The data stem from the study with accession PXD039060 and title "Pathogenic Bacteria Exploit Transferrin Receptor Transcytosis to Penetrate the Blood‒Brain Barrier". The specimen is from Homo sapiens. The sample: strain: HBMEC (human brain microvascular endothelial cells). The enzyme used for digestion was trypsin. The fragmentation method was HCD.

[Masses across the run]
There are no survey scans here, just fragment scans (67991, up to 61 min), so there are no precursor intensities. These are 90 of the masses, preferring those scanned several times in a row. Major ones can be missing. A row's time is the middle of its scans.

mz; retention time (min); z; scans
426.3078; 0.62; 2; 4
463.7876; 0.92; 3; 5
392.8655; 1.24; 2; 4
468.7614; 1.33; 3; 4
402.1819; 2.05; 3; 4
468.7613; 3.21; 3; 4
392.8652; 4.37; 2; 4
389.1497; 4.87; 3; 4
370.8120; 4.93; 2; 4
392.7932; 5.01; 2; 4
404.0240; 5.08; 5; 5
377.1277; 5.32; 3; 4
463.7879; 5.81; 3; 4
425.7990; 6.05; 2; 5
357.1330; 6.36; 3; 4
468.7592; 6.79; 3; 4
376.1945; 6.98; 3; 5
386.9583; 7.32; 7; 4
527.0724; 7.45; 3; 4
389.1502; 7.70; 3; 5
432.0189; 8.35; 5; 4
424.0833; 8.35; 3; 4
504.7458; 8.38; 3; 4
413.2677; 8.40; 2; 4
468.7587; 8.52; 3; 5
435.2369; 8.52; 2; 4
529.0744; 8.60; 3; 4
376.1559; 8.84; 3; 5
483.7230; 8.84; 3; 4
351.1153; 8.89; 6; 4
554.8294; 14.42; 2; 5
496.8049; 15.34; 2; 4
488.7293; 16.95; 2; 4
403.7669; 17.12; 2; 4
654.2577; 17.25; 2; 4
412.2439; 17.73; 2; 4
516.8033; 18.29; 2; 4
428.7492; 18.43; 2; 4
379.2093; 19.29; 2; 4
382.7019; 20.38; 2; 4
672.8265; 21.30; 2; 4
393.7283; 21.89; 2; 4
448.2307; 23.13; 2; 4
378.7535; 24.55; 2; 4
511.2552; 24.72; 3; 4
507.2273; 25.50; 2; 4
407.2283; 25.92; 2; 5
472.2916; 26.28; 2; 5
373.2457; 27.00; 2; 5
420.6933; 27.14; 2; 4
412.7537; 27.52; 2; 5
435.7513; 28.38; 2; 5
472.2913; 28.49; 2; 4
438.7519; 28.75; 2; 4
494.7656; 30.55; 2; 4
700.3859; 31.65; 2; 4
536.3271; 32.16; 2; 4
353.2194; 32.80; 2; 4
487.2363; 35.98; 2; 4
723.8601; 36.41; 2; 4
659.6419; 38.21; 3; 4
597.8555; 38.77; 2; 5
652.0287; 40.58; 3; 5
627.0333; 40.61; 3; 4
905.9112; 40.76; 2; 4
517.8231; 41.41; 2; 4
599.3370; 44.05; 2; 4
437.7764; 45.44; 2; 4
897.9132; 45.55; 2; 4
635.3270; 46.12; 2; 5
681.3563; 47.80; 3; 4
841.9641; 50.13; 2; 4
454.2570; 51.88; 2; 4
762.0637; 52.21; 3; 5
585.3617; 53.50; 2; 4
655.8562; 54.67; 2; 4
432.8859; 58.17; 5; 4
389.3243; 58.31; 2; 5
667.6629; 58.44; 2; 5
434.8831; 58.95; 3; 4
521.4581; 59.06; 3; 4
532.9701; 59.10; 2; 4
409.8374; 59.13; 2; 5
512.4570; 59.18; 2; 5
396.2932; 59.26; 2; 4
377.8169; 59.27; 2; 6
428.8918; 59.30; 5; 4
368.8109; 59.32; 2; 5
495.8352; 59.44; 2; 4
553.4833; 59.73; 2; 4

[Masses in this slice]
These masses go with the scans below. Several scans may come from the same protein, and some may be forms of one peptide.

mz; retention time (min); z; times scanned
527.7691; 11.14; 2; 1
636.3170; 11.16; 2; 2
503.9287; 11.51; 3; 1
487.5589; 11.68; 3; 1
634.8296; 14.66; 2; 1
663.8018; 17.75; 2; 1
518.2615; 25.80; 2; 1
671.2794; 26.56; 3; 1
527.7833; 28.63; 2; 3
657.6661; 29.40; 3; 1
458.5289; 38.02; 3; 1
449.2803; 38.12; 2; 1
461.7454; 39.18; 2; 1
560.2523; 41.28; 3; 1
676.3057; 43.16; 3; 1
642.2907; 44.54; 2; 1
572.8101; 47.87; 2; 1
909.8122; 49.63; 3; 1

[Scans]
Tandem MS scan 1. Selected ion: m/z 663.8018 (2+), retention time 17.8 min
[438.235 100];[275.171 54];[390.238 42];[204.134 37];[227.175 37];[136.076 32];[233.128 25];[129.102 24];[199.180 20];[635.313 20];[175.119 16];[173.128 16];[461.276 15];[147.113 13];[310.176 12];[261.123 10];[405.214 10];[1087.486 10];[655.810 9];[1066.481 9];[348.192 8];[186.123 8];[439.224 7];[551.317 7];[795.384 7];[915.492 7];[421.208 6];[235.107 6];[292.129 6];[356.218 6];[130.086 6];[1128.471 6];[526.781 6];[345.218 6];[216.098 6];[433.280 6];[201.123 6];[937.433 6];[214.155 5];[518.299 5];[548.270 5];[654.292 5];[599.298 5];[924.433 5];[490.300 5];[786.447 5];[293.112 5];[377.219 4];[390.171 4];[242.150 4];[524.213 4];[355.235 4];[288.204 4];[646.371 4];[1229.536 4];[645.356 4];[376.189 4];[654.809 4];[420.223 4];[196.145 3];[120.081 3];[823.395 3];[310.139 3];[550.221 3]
First choice: PYENFQNTEGK
Match confidence: confident, 99%
Close rivals: none found
Labelled peaks:
147.113 y1+
204.134 y2+
548.270 y5+
823.395 y7+
937.433 y8+
1066.481 y9+
1229.536 y10+
261.123 b2+
129.102 y1-H2O+
130.086 y1-NH3+
186.123 y2-H2O+
233.128 a2+
120.081 immonium F
136.076 immonium Y

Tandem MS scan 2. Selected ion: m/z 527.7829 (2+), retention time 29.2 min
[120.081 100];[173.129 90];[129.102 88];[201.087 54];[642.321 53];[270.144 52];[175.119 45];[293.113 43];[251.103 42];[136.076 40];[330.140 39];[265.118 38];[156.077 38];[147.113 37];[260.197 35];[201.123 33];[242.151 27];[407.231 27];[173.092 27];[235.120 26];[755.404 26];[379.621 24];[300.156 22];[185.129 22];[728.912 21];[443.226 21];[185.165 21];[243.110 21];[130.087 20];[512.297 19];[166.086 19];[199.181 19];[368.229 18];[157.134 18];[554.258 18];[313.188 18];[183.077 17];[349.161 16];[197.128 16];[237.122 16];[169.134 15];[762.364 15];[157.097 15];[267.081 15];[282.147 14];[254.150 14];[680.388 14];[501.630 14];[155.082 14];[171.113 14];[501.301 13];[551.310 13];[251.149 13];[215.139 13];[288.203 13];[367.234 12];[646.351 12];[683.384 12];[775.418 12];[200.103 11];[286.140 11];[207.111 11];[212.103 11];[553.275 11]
First choice: EAVIAQISSH
Match confidence: confident, 99%
Close rivals: none found
Labelled peaks:
156.077 y1+
243.110 y2+
330.140 y3+
443.226 y4+
642.321 y6+
755.404 y7+
201.087 b2+
300.156 b3+
553.275 y5-H2O+
554.258 y5-NH3+
183.077 b2-H2O+
282.147 b3-H2O+
173.092 a2+
313.188 internal IAQ

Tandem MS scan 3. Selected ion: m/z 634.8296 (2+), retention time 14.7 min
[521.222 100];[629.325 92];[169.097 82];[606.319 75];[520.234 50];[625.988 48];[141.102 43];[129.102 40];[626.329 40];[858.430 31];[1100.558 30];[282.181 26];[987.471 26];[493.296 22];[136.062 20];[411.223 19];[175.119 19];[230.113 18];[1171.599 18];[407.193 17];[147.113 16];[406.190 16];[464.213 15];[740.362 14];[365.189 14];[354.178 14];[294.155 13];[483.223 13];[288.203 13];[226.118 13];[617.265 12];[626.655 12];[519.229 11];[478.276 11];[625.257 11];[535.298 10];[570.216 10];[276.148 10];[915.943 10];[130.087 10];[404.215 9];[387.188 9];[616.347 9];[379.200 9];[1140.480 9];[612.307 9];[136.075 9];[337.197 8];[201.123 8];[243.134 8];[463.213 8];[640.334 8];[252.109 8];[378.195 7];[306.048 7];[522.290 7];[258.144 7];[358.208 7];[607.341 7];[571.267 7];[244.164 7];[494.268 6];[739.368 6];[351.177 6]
First choice: PALETQPQQEK
Match confidence: confident, 99%
Close rivals: none found
Labelled peaks:
147.113 y1+
404.215 y3+
629.325 y5+
379.200 y6++
858.430 y7+
987.471 y8+
1100.558 y9+
1171.599 y10+
169.097 b2+
282.181 b3+
411.223 b4+
640.334 b6+
129.102 y1-H2O+
130.087 y1-NH3+
258.144 y2-H2O+
387.188 y3-NH3+
739.368 y6-H2O+
740.362 y6-NH3+
141.102 a2+
354.178 internal QPQ
483.223 internal PQQE

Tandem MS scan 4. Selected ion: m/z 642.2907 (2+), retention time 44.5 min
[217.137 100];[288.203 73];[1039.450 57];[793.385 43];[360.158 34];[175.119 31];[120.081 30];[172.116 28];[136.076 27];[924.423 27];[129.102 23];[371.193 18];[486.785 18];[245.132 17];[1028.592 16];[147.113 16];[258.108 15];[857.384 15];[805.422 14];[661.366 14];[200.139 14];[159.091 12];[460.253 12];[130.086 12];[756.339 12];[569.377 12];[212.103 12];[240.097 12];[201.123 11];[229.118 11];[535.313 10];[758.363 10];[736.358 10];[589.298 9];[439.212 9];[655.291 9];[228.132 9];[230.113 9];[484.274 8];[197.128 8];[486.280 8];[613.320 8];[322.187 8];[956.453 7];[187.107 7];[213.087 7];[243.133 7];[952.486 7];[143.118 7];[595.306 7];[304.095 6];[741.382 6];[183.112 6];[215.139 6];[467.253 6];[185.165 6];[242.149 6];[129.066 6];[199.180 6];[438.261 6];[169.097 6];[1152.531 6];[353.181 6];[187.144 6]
First choice: MIDMGFEGDIR
Match confidence: confident, 99%
Close rivals: none found
Labelled peaks:
175.119 y1+
288.203 y2+
460.253 y4+
589.298 y5+
736.358 y6+
793.385 y7+
924.423 y8+
1039.450 y9+
1152.531 y10+
245.132 b2+
360.158 b3+
217.137 a2+
201.123 internal ID-CO
229.118 internal ID
304.095 internal DMG
120.081 immonium F

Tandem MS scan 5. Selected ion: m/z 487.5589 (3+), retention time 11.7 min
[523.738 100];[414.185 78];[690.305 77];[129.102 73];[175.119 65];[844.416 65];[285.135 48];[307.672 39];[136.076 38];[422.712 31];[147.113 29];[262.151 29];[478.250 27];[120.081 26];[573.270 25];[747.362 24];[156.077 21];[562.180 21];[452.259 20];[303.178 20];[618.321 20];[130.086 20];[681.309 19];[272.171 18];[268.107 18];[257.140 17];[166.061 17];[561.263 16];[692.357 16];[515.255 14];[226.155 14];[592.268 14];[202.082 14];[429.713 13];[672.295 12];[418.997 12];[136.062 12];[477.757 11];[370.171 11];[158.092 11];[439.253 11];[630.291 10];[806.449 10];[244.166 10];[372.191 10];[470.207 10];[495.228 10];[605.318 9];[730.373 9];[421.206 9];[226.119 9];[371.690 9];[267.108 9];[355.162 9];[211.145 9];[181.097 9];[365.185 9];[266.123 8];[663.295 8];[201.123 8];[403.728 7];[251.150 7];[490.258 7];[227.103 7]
First choice: GGSNVGMEDGERPR
Match confidence: confident, 99%
Close rivals: none found
Labelled peaks:
175.119 y1+
272.171 y2+
307.672 y5++
365.185 y6++
495.228 y8++
523.738 y9++
573.270 y10++
630.291 y11++
202.082 b3+
158.092 y1-NH3+

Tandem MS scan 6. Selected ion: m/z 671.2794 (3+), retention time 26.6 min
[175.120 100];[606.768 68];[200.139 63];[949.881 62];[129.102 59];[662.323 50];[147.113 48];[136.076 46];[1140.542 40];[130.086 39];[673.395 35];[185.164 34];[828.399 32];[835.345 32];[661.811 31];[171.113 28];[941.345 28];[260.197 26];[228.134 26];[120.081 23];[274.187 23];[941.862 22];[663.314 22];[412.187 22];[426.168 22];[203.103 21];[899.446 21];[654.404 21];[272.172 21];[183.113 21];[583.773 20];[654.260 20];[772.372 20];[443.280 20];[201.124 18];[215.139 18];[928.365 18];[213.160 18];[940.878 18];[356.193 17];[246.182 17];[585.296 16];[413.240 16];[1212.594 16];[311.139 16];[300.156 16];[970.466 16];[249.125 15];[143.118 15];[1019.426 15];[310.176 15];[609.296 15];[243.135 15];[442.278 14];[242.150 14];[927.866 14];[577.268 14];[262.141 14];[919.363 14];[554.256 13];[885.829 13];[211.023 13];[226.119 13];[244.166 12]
First choice: IGGDAGTSLNSNDYGYGGQK with a calcium ion in place of two protons (+37.947 Da); the site is not settled
Match confidence: tentative, 40%
Close rivals: none found
Labelled peaks:
147.113 y1+
609.296 y6+
835.345 y16++
949.881 y19++
171.113 b2+
228.134 b3+
772.372 b9+
129.102 y1-H2O+
130.086 y1-NH3+
940.878 y19-H2O++
941.345 y19-NH3++
554.256 b7-H2O+
143.118 a2+
200.139 a3+
136.076 immonium Y

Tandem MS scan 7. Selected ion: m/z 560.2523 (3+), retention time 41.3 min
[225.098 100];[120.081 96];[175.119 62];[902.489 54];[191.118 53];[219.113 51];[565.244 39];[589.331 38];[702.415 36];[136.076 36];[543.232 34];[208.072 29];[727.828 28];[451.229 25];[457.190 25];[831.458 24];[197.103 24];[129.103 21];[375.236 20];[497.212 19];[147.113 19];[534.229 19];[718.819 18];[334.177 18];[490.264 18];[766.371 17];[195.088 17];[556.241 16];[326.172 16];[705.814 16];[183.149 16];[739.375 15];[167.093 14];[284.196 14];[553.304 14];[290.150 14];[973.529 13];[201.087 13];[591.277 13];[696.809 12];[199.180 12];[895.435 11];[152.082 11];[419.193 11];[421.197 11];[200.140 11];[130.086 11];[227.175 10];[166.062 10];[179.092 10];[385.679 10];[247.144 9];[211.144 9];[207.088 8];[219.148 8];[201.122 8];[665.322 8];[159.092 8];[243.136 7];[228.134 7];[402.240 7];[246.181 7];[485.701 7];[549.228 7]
First choice: unidentified

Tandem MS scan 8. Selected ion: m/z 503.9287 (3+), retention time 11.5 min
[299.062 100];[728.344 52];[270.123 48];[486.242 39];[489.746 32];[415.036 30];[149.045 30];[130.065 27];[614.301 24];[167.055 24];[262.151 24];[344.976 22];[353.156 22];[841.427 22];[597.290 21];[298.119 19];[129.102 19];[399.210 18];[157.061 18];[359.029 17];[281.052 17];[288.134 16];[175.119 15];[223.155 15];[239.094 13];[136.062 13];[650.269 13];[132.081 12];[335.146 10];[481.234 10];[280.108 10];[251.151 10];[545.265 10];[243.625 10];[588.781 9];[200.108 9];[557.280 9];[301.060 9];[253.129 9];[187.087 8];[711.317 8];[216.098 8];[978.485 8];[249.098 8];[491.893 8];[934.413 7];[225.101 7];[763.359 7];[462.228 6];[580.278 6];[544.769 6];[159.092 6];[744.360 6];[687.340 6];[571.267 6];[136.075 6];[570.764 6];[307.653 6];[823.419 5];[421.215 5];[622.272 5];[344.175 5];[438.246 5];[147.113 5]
First choice: LGSKPEGPGPQAESR
Match confidence: fairly confident, 85%
Close rivals: none found
Labelled peaks:
175.119 y1+
262.151 y2+
462.228 y4+
687.340 y6+
344.175 y6++
744.360 y7+
841.427 y8+
421.215 y8++
823.419 b9+

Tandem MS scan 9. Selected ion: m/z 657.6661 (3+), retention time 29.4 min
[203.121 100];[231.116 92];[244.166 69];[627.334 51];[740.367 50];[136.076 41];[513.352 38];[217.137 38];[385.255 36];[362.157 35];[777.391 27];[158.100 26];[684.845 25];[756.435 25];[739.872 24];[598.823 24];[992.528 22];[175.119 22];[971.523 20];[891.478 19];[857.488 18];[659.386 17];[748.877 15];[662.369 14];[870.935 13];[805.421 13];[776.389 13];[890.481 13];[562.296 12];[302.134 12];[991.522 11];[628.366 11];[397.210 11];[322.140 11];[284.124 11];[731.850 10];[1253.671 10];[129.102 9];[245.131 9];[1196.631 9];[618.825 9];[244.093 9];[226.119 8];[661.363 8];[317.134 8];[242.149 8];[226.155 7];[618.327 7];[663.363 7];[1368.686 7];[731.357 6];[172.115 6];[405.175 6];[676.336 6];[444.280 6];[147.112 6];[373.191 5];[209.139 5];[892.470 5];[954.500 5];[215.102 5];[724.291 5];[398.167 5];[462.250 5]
First choice: MVMIQDGPQNTGADKPLR
Match confidence: confident, 99%
Close rivals: none found
Labelled peaks:
175.119 y1+
385.255 y3+
513.352 y4+
756.435 y7+
857.488 y8+
971.523 y9+
1196.631 y11+
598.823 y11++
1253.671 y12+
627.334 y12++
1368.686 y13+
684.845 y13++
748.877 y14++
805.421 y15++
870.935 y16++
231.116 b2+
362.157 b3+
954.500 y9-NH3+
618.327 y12-H2O++
618.825 y12-NH3++
676.336 y13-NH3++
739.872 y14-H2O++
740.367 y14-NH3++
203.121 a2+
217.137 internal MI-CO
226.119 internal PQ
226.155 internal KP
242.149 internal IQ
244.093 internal QD
245.131 internal MI
373.191 internal MIQ
398.167 internal QDGP

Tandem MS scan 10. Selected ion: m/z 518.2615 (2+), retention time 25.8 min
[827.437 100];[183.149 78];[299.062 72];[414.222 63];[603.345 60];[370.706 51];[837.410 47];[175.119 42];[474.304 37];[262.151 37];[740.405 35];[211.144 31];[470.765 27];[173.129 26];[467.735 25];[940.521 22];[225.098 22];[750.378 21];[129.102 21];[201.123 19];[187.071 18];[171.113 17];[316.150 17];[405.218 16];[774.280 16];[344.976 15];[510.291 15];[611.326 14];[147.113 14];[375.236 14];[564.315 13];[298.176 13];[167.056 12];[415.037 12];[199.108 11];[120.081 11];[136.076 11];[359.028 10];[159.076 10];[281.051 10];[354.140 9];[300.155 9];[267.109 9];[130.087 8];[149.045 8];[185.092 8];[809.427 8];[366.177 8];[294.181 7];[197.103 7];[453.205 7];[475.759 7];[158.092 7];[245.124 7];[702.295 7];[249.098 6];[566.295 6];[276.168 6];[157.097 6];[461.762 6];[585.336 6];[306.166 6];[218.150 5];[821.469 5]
First choice: TPSGEFLER
Match confidence: confident, 99%
Close rivals: none found
Labelled peaks:
175.119 y1+
564.315 y4+
750.378 y6+
837.410 y7+
467.735 y8++
199.108 b2+
158.092 y1-NH3+
171.113 a2+
120.081 immonium F

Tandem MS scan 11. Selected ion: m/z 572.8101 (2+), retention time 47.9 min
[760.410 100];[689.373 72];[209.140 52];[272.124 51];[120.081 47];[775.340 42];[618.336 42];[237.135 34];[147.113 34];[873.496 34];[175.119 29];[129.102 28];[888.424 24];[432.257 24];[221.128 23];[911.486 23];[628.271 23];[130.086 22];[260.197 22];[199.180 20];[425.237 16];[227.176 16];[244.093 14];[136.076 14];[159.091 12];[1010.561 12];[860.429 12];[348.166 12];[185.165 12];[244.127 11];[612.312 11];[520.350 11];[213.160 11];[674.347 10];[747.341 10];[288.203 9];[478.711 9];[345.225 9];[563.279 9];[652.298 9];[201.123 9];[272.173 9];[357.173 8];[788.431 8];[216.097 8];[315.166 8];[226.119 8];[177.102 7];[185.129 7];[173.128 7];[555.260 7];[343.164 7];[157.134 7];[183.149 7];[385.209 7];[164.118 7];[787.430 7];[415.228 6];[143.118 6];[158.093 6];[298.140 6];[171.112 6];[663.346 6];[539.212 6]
First choice: GDVLAAWSGIR
Match confidence: fairly confident, 90%
Close rivals: none found
Labelled peaks:
175.119 y1+
288.203 y2+
345.225 y3+
432.257 y4+
618.336 y5+
689.373 y6+
760.410 y7+
873.496 y8+
272.124 b3+
385.209 b4+
158.093 y1-NH3+
415.228 y4-NH3+
244.127 a3+
159.091 immonium W

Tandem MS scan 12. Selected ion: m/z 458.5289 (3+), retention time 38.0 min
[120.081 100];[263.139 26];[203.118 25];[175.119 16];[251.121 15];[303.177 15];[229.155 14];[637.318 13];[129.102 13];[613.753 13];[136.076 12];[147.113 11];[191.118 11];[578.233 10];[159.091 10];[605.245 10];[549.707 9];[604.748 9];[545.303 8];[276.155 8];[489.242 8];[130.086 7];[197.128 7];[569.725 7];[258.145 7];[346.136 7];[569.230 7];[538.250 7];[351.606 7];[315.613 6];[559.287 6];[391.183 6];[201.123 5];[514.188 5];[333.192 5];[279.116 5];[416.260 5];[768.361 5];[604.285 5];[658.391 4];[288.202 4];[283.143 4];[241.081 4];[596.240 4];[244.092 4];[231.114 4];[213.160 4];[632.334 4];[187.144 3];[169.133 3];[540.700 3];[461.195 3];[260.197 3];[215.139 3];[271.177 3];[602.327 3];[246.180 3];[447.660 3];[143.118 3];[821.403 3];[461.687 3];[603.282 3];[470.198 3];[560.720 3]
First choice: FASENDLPEWK plus a calcium ion in place of two protons (+37.947 Da), site not determined
Match confidence: fairly confident, 90%
Close rivals: none found
Labelled peaks:
147.113 y1+
333.192 y2+
559.287 y4+
470.198 y7++
578.233 y9++
613.753 y10++
129.102 y1-H2O+
130.086 y1-NH3+
461.195 y7-H2O++
461.687 y7-NH3++
569.230 y9-H2O++
569.725 y9-NH3++
604.748 y10-H2O++
605.245 y10-NH3++
191.118 a2+
120.081 immonium F
159.091 immonium W

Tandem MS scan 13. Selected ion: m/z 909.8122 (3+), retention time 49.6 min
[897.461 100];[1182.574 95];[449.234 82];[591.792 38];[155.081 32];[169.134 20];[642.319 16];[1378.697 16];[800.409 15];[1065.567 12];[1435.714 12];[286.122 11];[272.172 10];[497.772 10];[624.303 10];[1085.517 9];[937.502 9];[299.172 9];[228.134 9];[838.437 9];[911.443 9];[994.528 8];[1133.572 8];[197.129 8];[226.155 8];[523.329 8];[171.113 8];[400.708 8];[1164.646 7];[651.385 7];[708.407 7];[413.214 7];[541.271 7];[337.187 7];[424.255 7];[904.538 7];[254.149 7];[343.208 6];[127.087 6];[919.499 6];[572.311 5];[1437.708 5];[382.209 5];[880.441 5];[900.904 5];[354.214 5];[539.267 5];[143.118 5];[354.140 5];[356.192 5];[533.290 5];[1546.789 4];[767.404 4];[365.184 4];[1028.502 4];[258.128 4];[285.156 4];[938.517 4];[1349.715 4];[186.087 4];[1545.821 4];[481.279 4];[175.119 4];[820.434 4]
First choice: AVQGGGATPVVGAVQGPVPGMPPMTQAPR
Match confidence: confident, 99%
Close rivals: none found
Labelled peaks:
175.119 y1+
272.172 y2+
343.208 y3+
572.311 y5+
800.409 y7+
400.708 y7++
897.461 y8+
449.234 y8++
1028.502 y9+
1085.517 y10+
1182.574 y11+
591.792 y11++
1378.697 y13+
1435.714 y14+
171.113 b2+
299.172 b3+
356.192 b4+
413.214 b5+
541.271 b7+
642.319 b8+
838.437 b10+
937.502 b11+
994.528 b12+
1065.567 b13+
1164.646 b14+
1349.715 b16+
1545.821 b18+
880.441 y8-NH3+
624.303 b8-H2O+
820.434 b10-H2O+
919.499 b11-H2O+
143.118 a2+
127.087 internal GP-CO
155.081 internal GP
169.134 internal PV-CO
186.087 internal QG
197.129 internal PV
228.134 internal VQ
254.149 internal GPV
285.156 internal VQG
286.122 internal PGM
382.209 internal VQGP
424.255 internal PVVGA

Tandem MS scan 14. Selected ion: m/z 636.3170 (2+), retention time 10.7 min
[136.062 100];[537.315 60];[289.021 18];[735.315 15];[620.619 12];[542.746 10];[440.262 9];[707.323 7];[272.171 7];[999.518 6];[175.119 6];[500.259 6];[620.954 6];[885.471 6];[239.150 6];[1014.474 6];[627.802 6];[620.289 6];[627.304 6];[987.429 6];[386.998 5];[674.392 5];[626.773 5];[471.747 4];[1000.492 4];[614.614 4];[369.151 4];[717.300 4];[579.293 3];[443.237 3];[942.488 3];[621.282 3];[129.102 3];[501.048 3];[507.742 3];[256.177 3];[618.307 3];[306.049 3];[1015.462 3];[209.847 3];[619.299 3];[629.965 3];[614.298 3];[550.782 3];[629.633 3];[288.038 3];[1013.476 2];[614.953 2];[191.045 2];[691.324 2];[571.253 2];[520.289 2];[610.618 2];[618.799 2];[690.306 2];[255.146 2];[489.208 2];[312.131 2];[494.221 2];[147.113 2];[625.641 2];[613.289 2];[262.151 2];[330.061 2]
First choice: GGGTGGPNHPPAPR
Match confidence: confident, 99%
Close rivals: none found
Labelled peaks:
175.119 y1+
272.171 y2+
440.262 y4+
537.315 y5+
885.471 y8+
443.237 y8++
942.488 y9+
471.747 y9++
999.518 y10+
500.259 y10++
550.782 y11++
579.293 y12++
735.315 b9+
255.146 y2-NH3+
520.289 y5-NH3+
312.131 b5-H2O+
369.151 b6-H2O+
717.300 b9-H2O+
707.323 a9+
627.304 precursor-H2O++
627.802 precursor-NH3++

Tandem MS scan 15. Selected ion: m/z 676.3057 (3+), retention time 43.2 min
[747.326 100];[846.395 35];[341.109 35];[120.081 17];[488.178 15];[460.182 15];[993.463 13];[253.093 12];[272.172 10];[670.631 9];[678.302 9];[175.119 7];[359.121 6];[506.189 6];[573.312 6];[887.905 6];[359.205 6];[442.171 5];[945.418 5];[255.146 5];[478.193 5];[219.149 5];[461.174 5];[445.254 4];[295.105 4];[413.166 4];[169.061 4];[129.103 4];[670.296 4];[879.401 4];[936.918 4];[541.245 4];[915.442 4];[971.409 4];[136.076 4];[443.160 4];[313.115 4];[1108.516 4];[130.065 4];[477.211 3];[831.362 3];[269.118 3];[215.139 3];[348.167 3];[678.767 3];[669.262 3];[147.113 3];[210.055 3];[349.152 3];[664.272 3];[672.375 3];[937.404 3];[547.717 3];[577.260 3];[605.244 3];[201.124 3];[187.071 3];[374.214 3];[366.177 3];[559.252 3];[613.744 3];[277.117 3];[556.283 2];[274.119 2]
First choice: HDIAFVEFDNEVQAGAAR with a calcium ion in place of two protons (+37.947 Da); the site is not settled
Match confidence: fairly confident, 90%
Close rivals: none found
Labelled peaks:
175.119 y1+
374.214 y4+
445.254 y5+
573.312 y6+
672.375 y7+
831.362 y15++
887.905 y16++
945.418 y17++
253.093 b2+
366.177 b3+
613.744 b10++
556.283 y6-NH3+
664.272 y12-NH3++
879.401 y16-NH3++
936.918 y17-NH3++
348.167 b3-H2O+
547.717 b9-H2O++
669.262 b11-H2O++
670.296 precursor-H2O+++
670.631 precursor-NH3+++
120.081 immonium F

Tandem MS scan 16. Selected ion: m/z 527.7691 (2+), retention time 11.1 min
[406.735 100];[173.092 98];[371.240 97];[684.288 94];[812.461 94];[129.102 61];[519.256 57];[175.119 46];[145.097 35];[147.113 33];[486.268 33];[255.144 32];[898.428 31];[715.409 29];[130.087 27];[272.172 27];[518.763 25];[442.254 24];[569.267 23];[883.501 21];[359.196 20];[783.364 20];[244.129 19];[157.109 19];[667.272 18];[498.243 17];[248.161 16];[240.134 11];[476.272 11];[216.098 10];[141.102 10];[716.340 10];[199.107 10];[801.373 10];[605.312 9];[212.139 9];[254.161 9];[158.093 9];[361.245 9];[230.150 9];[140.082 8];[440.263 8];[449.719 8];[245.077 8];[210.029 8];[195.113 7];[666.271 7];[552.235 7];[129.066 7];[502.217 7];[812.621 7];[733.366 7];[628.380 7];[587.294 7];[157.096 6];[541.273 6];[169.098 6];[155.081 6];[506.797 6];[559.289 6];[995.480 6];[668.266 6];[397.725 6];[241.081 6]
First choice: RPAEDDVPR
Match confidence: confident, 99%
Close rivals: none found
Labelled peaks:
175.119 y1+
272.172 y2+
371.240 y3+
486.268 y4+
801.373 y7+
898.428 y8+
449.719 y8++
254.161 b2+
569.267 b5+
783.364 b7+
157.109 y1-H2O+
158.093 y1-NH3+
255.144 y2-NH3+
667.272 b6-NH3+
541.273 a5+
518.763 precursor-H2O++
519.256 precursor-NH3++

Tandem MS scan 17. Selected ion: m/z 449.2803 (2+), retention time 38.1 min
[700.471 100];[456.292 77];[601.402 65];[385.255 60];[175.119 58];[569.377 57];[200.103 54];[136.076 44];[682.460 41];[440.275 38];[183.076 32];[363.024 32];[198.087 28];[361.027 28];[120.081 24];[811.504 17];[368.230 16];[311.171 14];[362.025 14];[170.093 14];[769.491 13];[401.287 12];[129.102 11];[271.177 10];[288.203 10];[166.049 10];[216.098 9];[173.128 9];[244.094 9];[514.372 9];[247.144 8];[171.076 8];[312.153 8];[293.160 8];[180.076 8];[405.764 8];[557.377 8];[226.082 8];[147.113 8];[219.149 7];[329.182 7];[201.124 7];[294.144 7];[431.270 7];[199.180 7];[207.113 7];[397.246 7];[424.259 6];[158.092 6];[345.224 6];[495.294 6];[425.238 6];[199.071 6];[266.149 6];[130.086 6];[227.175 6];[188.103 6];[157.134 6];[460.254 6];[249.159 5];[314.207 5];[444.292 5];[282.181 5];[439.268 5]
First choice: QSLLAPLR
Match confidence: confident, 99%
Close rivals: none found
Labelled peaks:
175.119 y1+
288.203 y2+
385.255 y3+
456.292 y4+
569.377 y5+
682.460 y6+
769.491 y7+
216.098 b2+
329.182 b3+
158.092 y1-NH3+
271.177 y2-NH3+
368.230 y3-NH3+
439.268 y4-NH3+
198.087 b2-H2O+
199.071 b2-NH3+
311.171 b3-H2O+
312.153 b3-NH3+
424.259 b4-H2O+
425.238 b4-NH3+
495.294 b5-H2O+
188.103 a2+
440.275 precursor-H2O++
173.128 internal SL-CO
199.180 internal LL-CO
201.124 internal SL
227.175 internal LL
282.181 internal LAP
314.207 internal SLL

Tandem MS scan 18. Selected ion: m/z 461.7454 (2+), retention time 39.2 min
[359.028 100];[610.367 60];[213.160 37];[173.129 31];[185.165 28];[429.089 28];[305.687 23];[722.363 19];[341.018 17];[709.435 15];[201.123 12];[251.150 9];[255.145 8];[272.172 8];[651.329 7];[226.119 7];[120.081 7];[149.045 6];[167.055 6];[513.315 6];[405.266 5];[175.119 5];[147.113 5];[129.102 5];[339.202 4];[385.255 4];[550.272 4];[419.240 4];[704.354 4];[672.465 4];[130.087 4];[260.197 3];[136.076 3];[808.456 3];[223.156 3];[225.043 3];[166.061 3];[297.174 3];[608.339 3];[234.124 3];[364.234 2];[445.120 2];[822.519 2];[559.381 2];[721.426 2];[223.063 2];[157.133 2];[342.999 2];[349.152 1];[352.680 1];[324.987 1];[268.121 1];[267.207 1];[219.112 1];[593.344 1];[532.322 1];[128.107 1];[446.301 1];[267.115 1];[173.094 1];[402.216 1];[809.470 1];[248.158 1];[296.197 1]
First choice: SLATMFPR
Match confidence: fairly confident, 85%
Close rivals: none found
Labelled peaks:
175.119 y1+
272.172 y2+
419.240 y3+
722.363 y6+
201.123 b2+
255.145 y2-NH3+
402.216 y3-NH3+
704.354 y6-H2O+
352.680 y6-H2O++
173.129 a2+
120.081 immonium F

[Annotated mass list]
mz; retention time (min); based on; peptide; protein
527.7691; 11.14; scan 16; RPAEDDVPR; TCEAL4
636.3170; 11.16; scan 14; GGGTGGPNHPPAPR; PRRC2A
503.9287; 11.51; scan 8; LGSKPEGPGPQAESR; PRRC2A
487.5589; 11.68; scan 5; GGSNVGMEDGERPR; PRRC2A
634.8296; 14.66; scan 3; PALETQPQQEK; FAM169A
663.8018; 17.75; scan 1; PYENFQNTEGK; RIPK1
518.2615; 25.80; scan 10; TPSGEFLER; FAF1
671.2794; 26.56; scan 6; IGGDAGTSLNSNDYGYGGQK + a calcium ion in place of two protons (+37.947 Da) (site open) (only a guess); FUBP1, if the peptide is right
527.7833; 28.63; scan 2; EAVIAQISSH; ADAM10
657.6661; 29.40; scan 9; MVMIQDGPQNTGADKPLR; FUBP1
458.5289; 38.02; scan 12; FASENDLPEWK, carrying a calcium ion in place of two protons (+37.947 Da) at an undetermined site; RANBP1
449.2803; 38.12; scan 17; QSLLAPLR; KRT7 (or a close relative)
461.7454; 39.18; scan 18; SLATMFPR; UBXN4
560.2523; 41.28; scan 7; no label; -
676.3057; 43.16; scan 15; HDIAFVEFDNEVQAGAAR + a calcium ion in place of two protons (+37.947 Da) (site open); SNRPA
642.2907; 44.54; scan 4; MIDMGFEGDIR; DDX41
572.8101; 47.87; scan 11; GDVLAAWSGIR; -
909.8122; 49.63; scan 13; AVQGGGATPVVGAVQGPVPGMPPMTQAPR; SNRPA

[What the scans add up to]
- Scans 5, 8 and 14: 3 peptides of Protein PRRC2A (PRRC2A, P48634). These scans cover residues 1067-1080, 1228-1241 and 1585-1599 of its 2157 residues.
- Scans 13 and 15: 2 peptides of U1 small nuclear ribonucleoprotein A (SNRPA, P09012). These scans cover residues 124-152 and 244-261 of its 282 residues.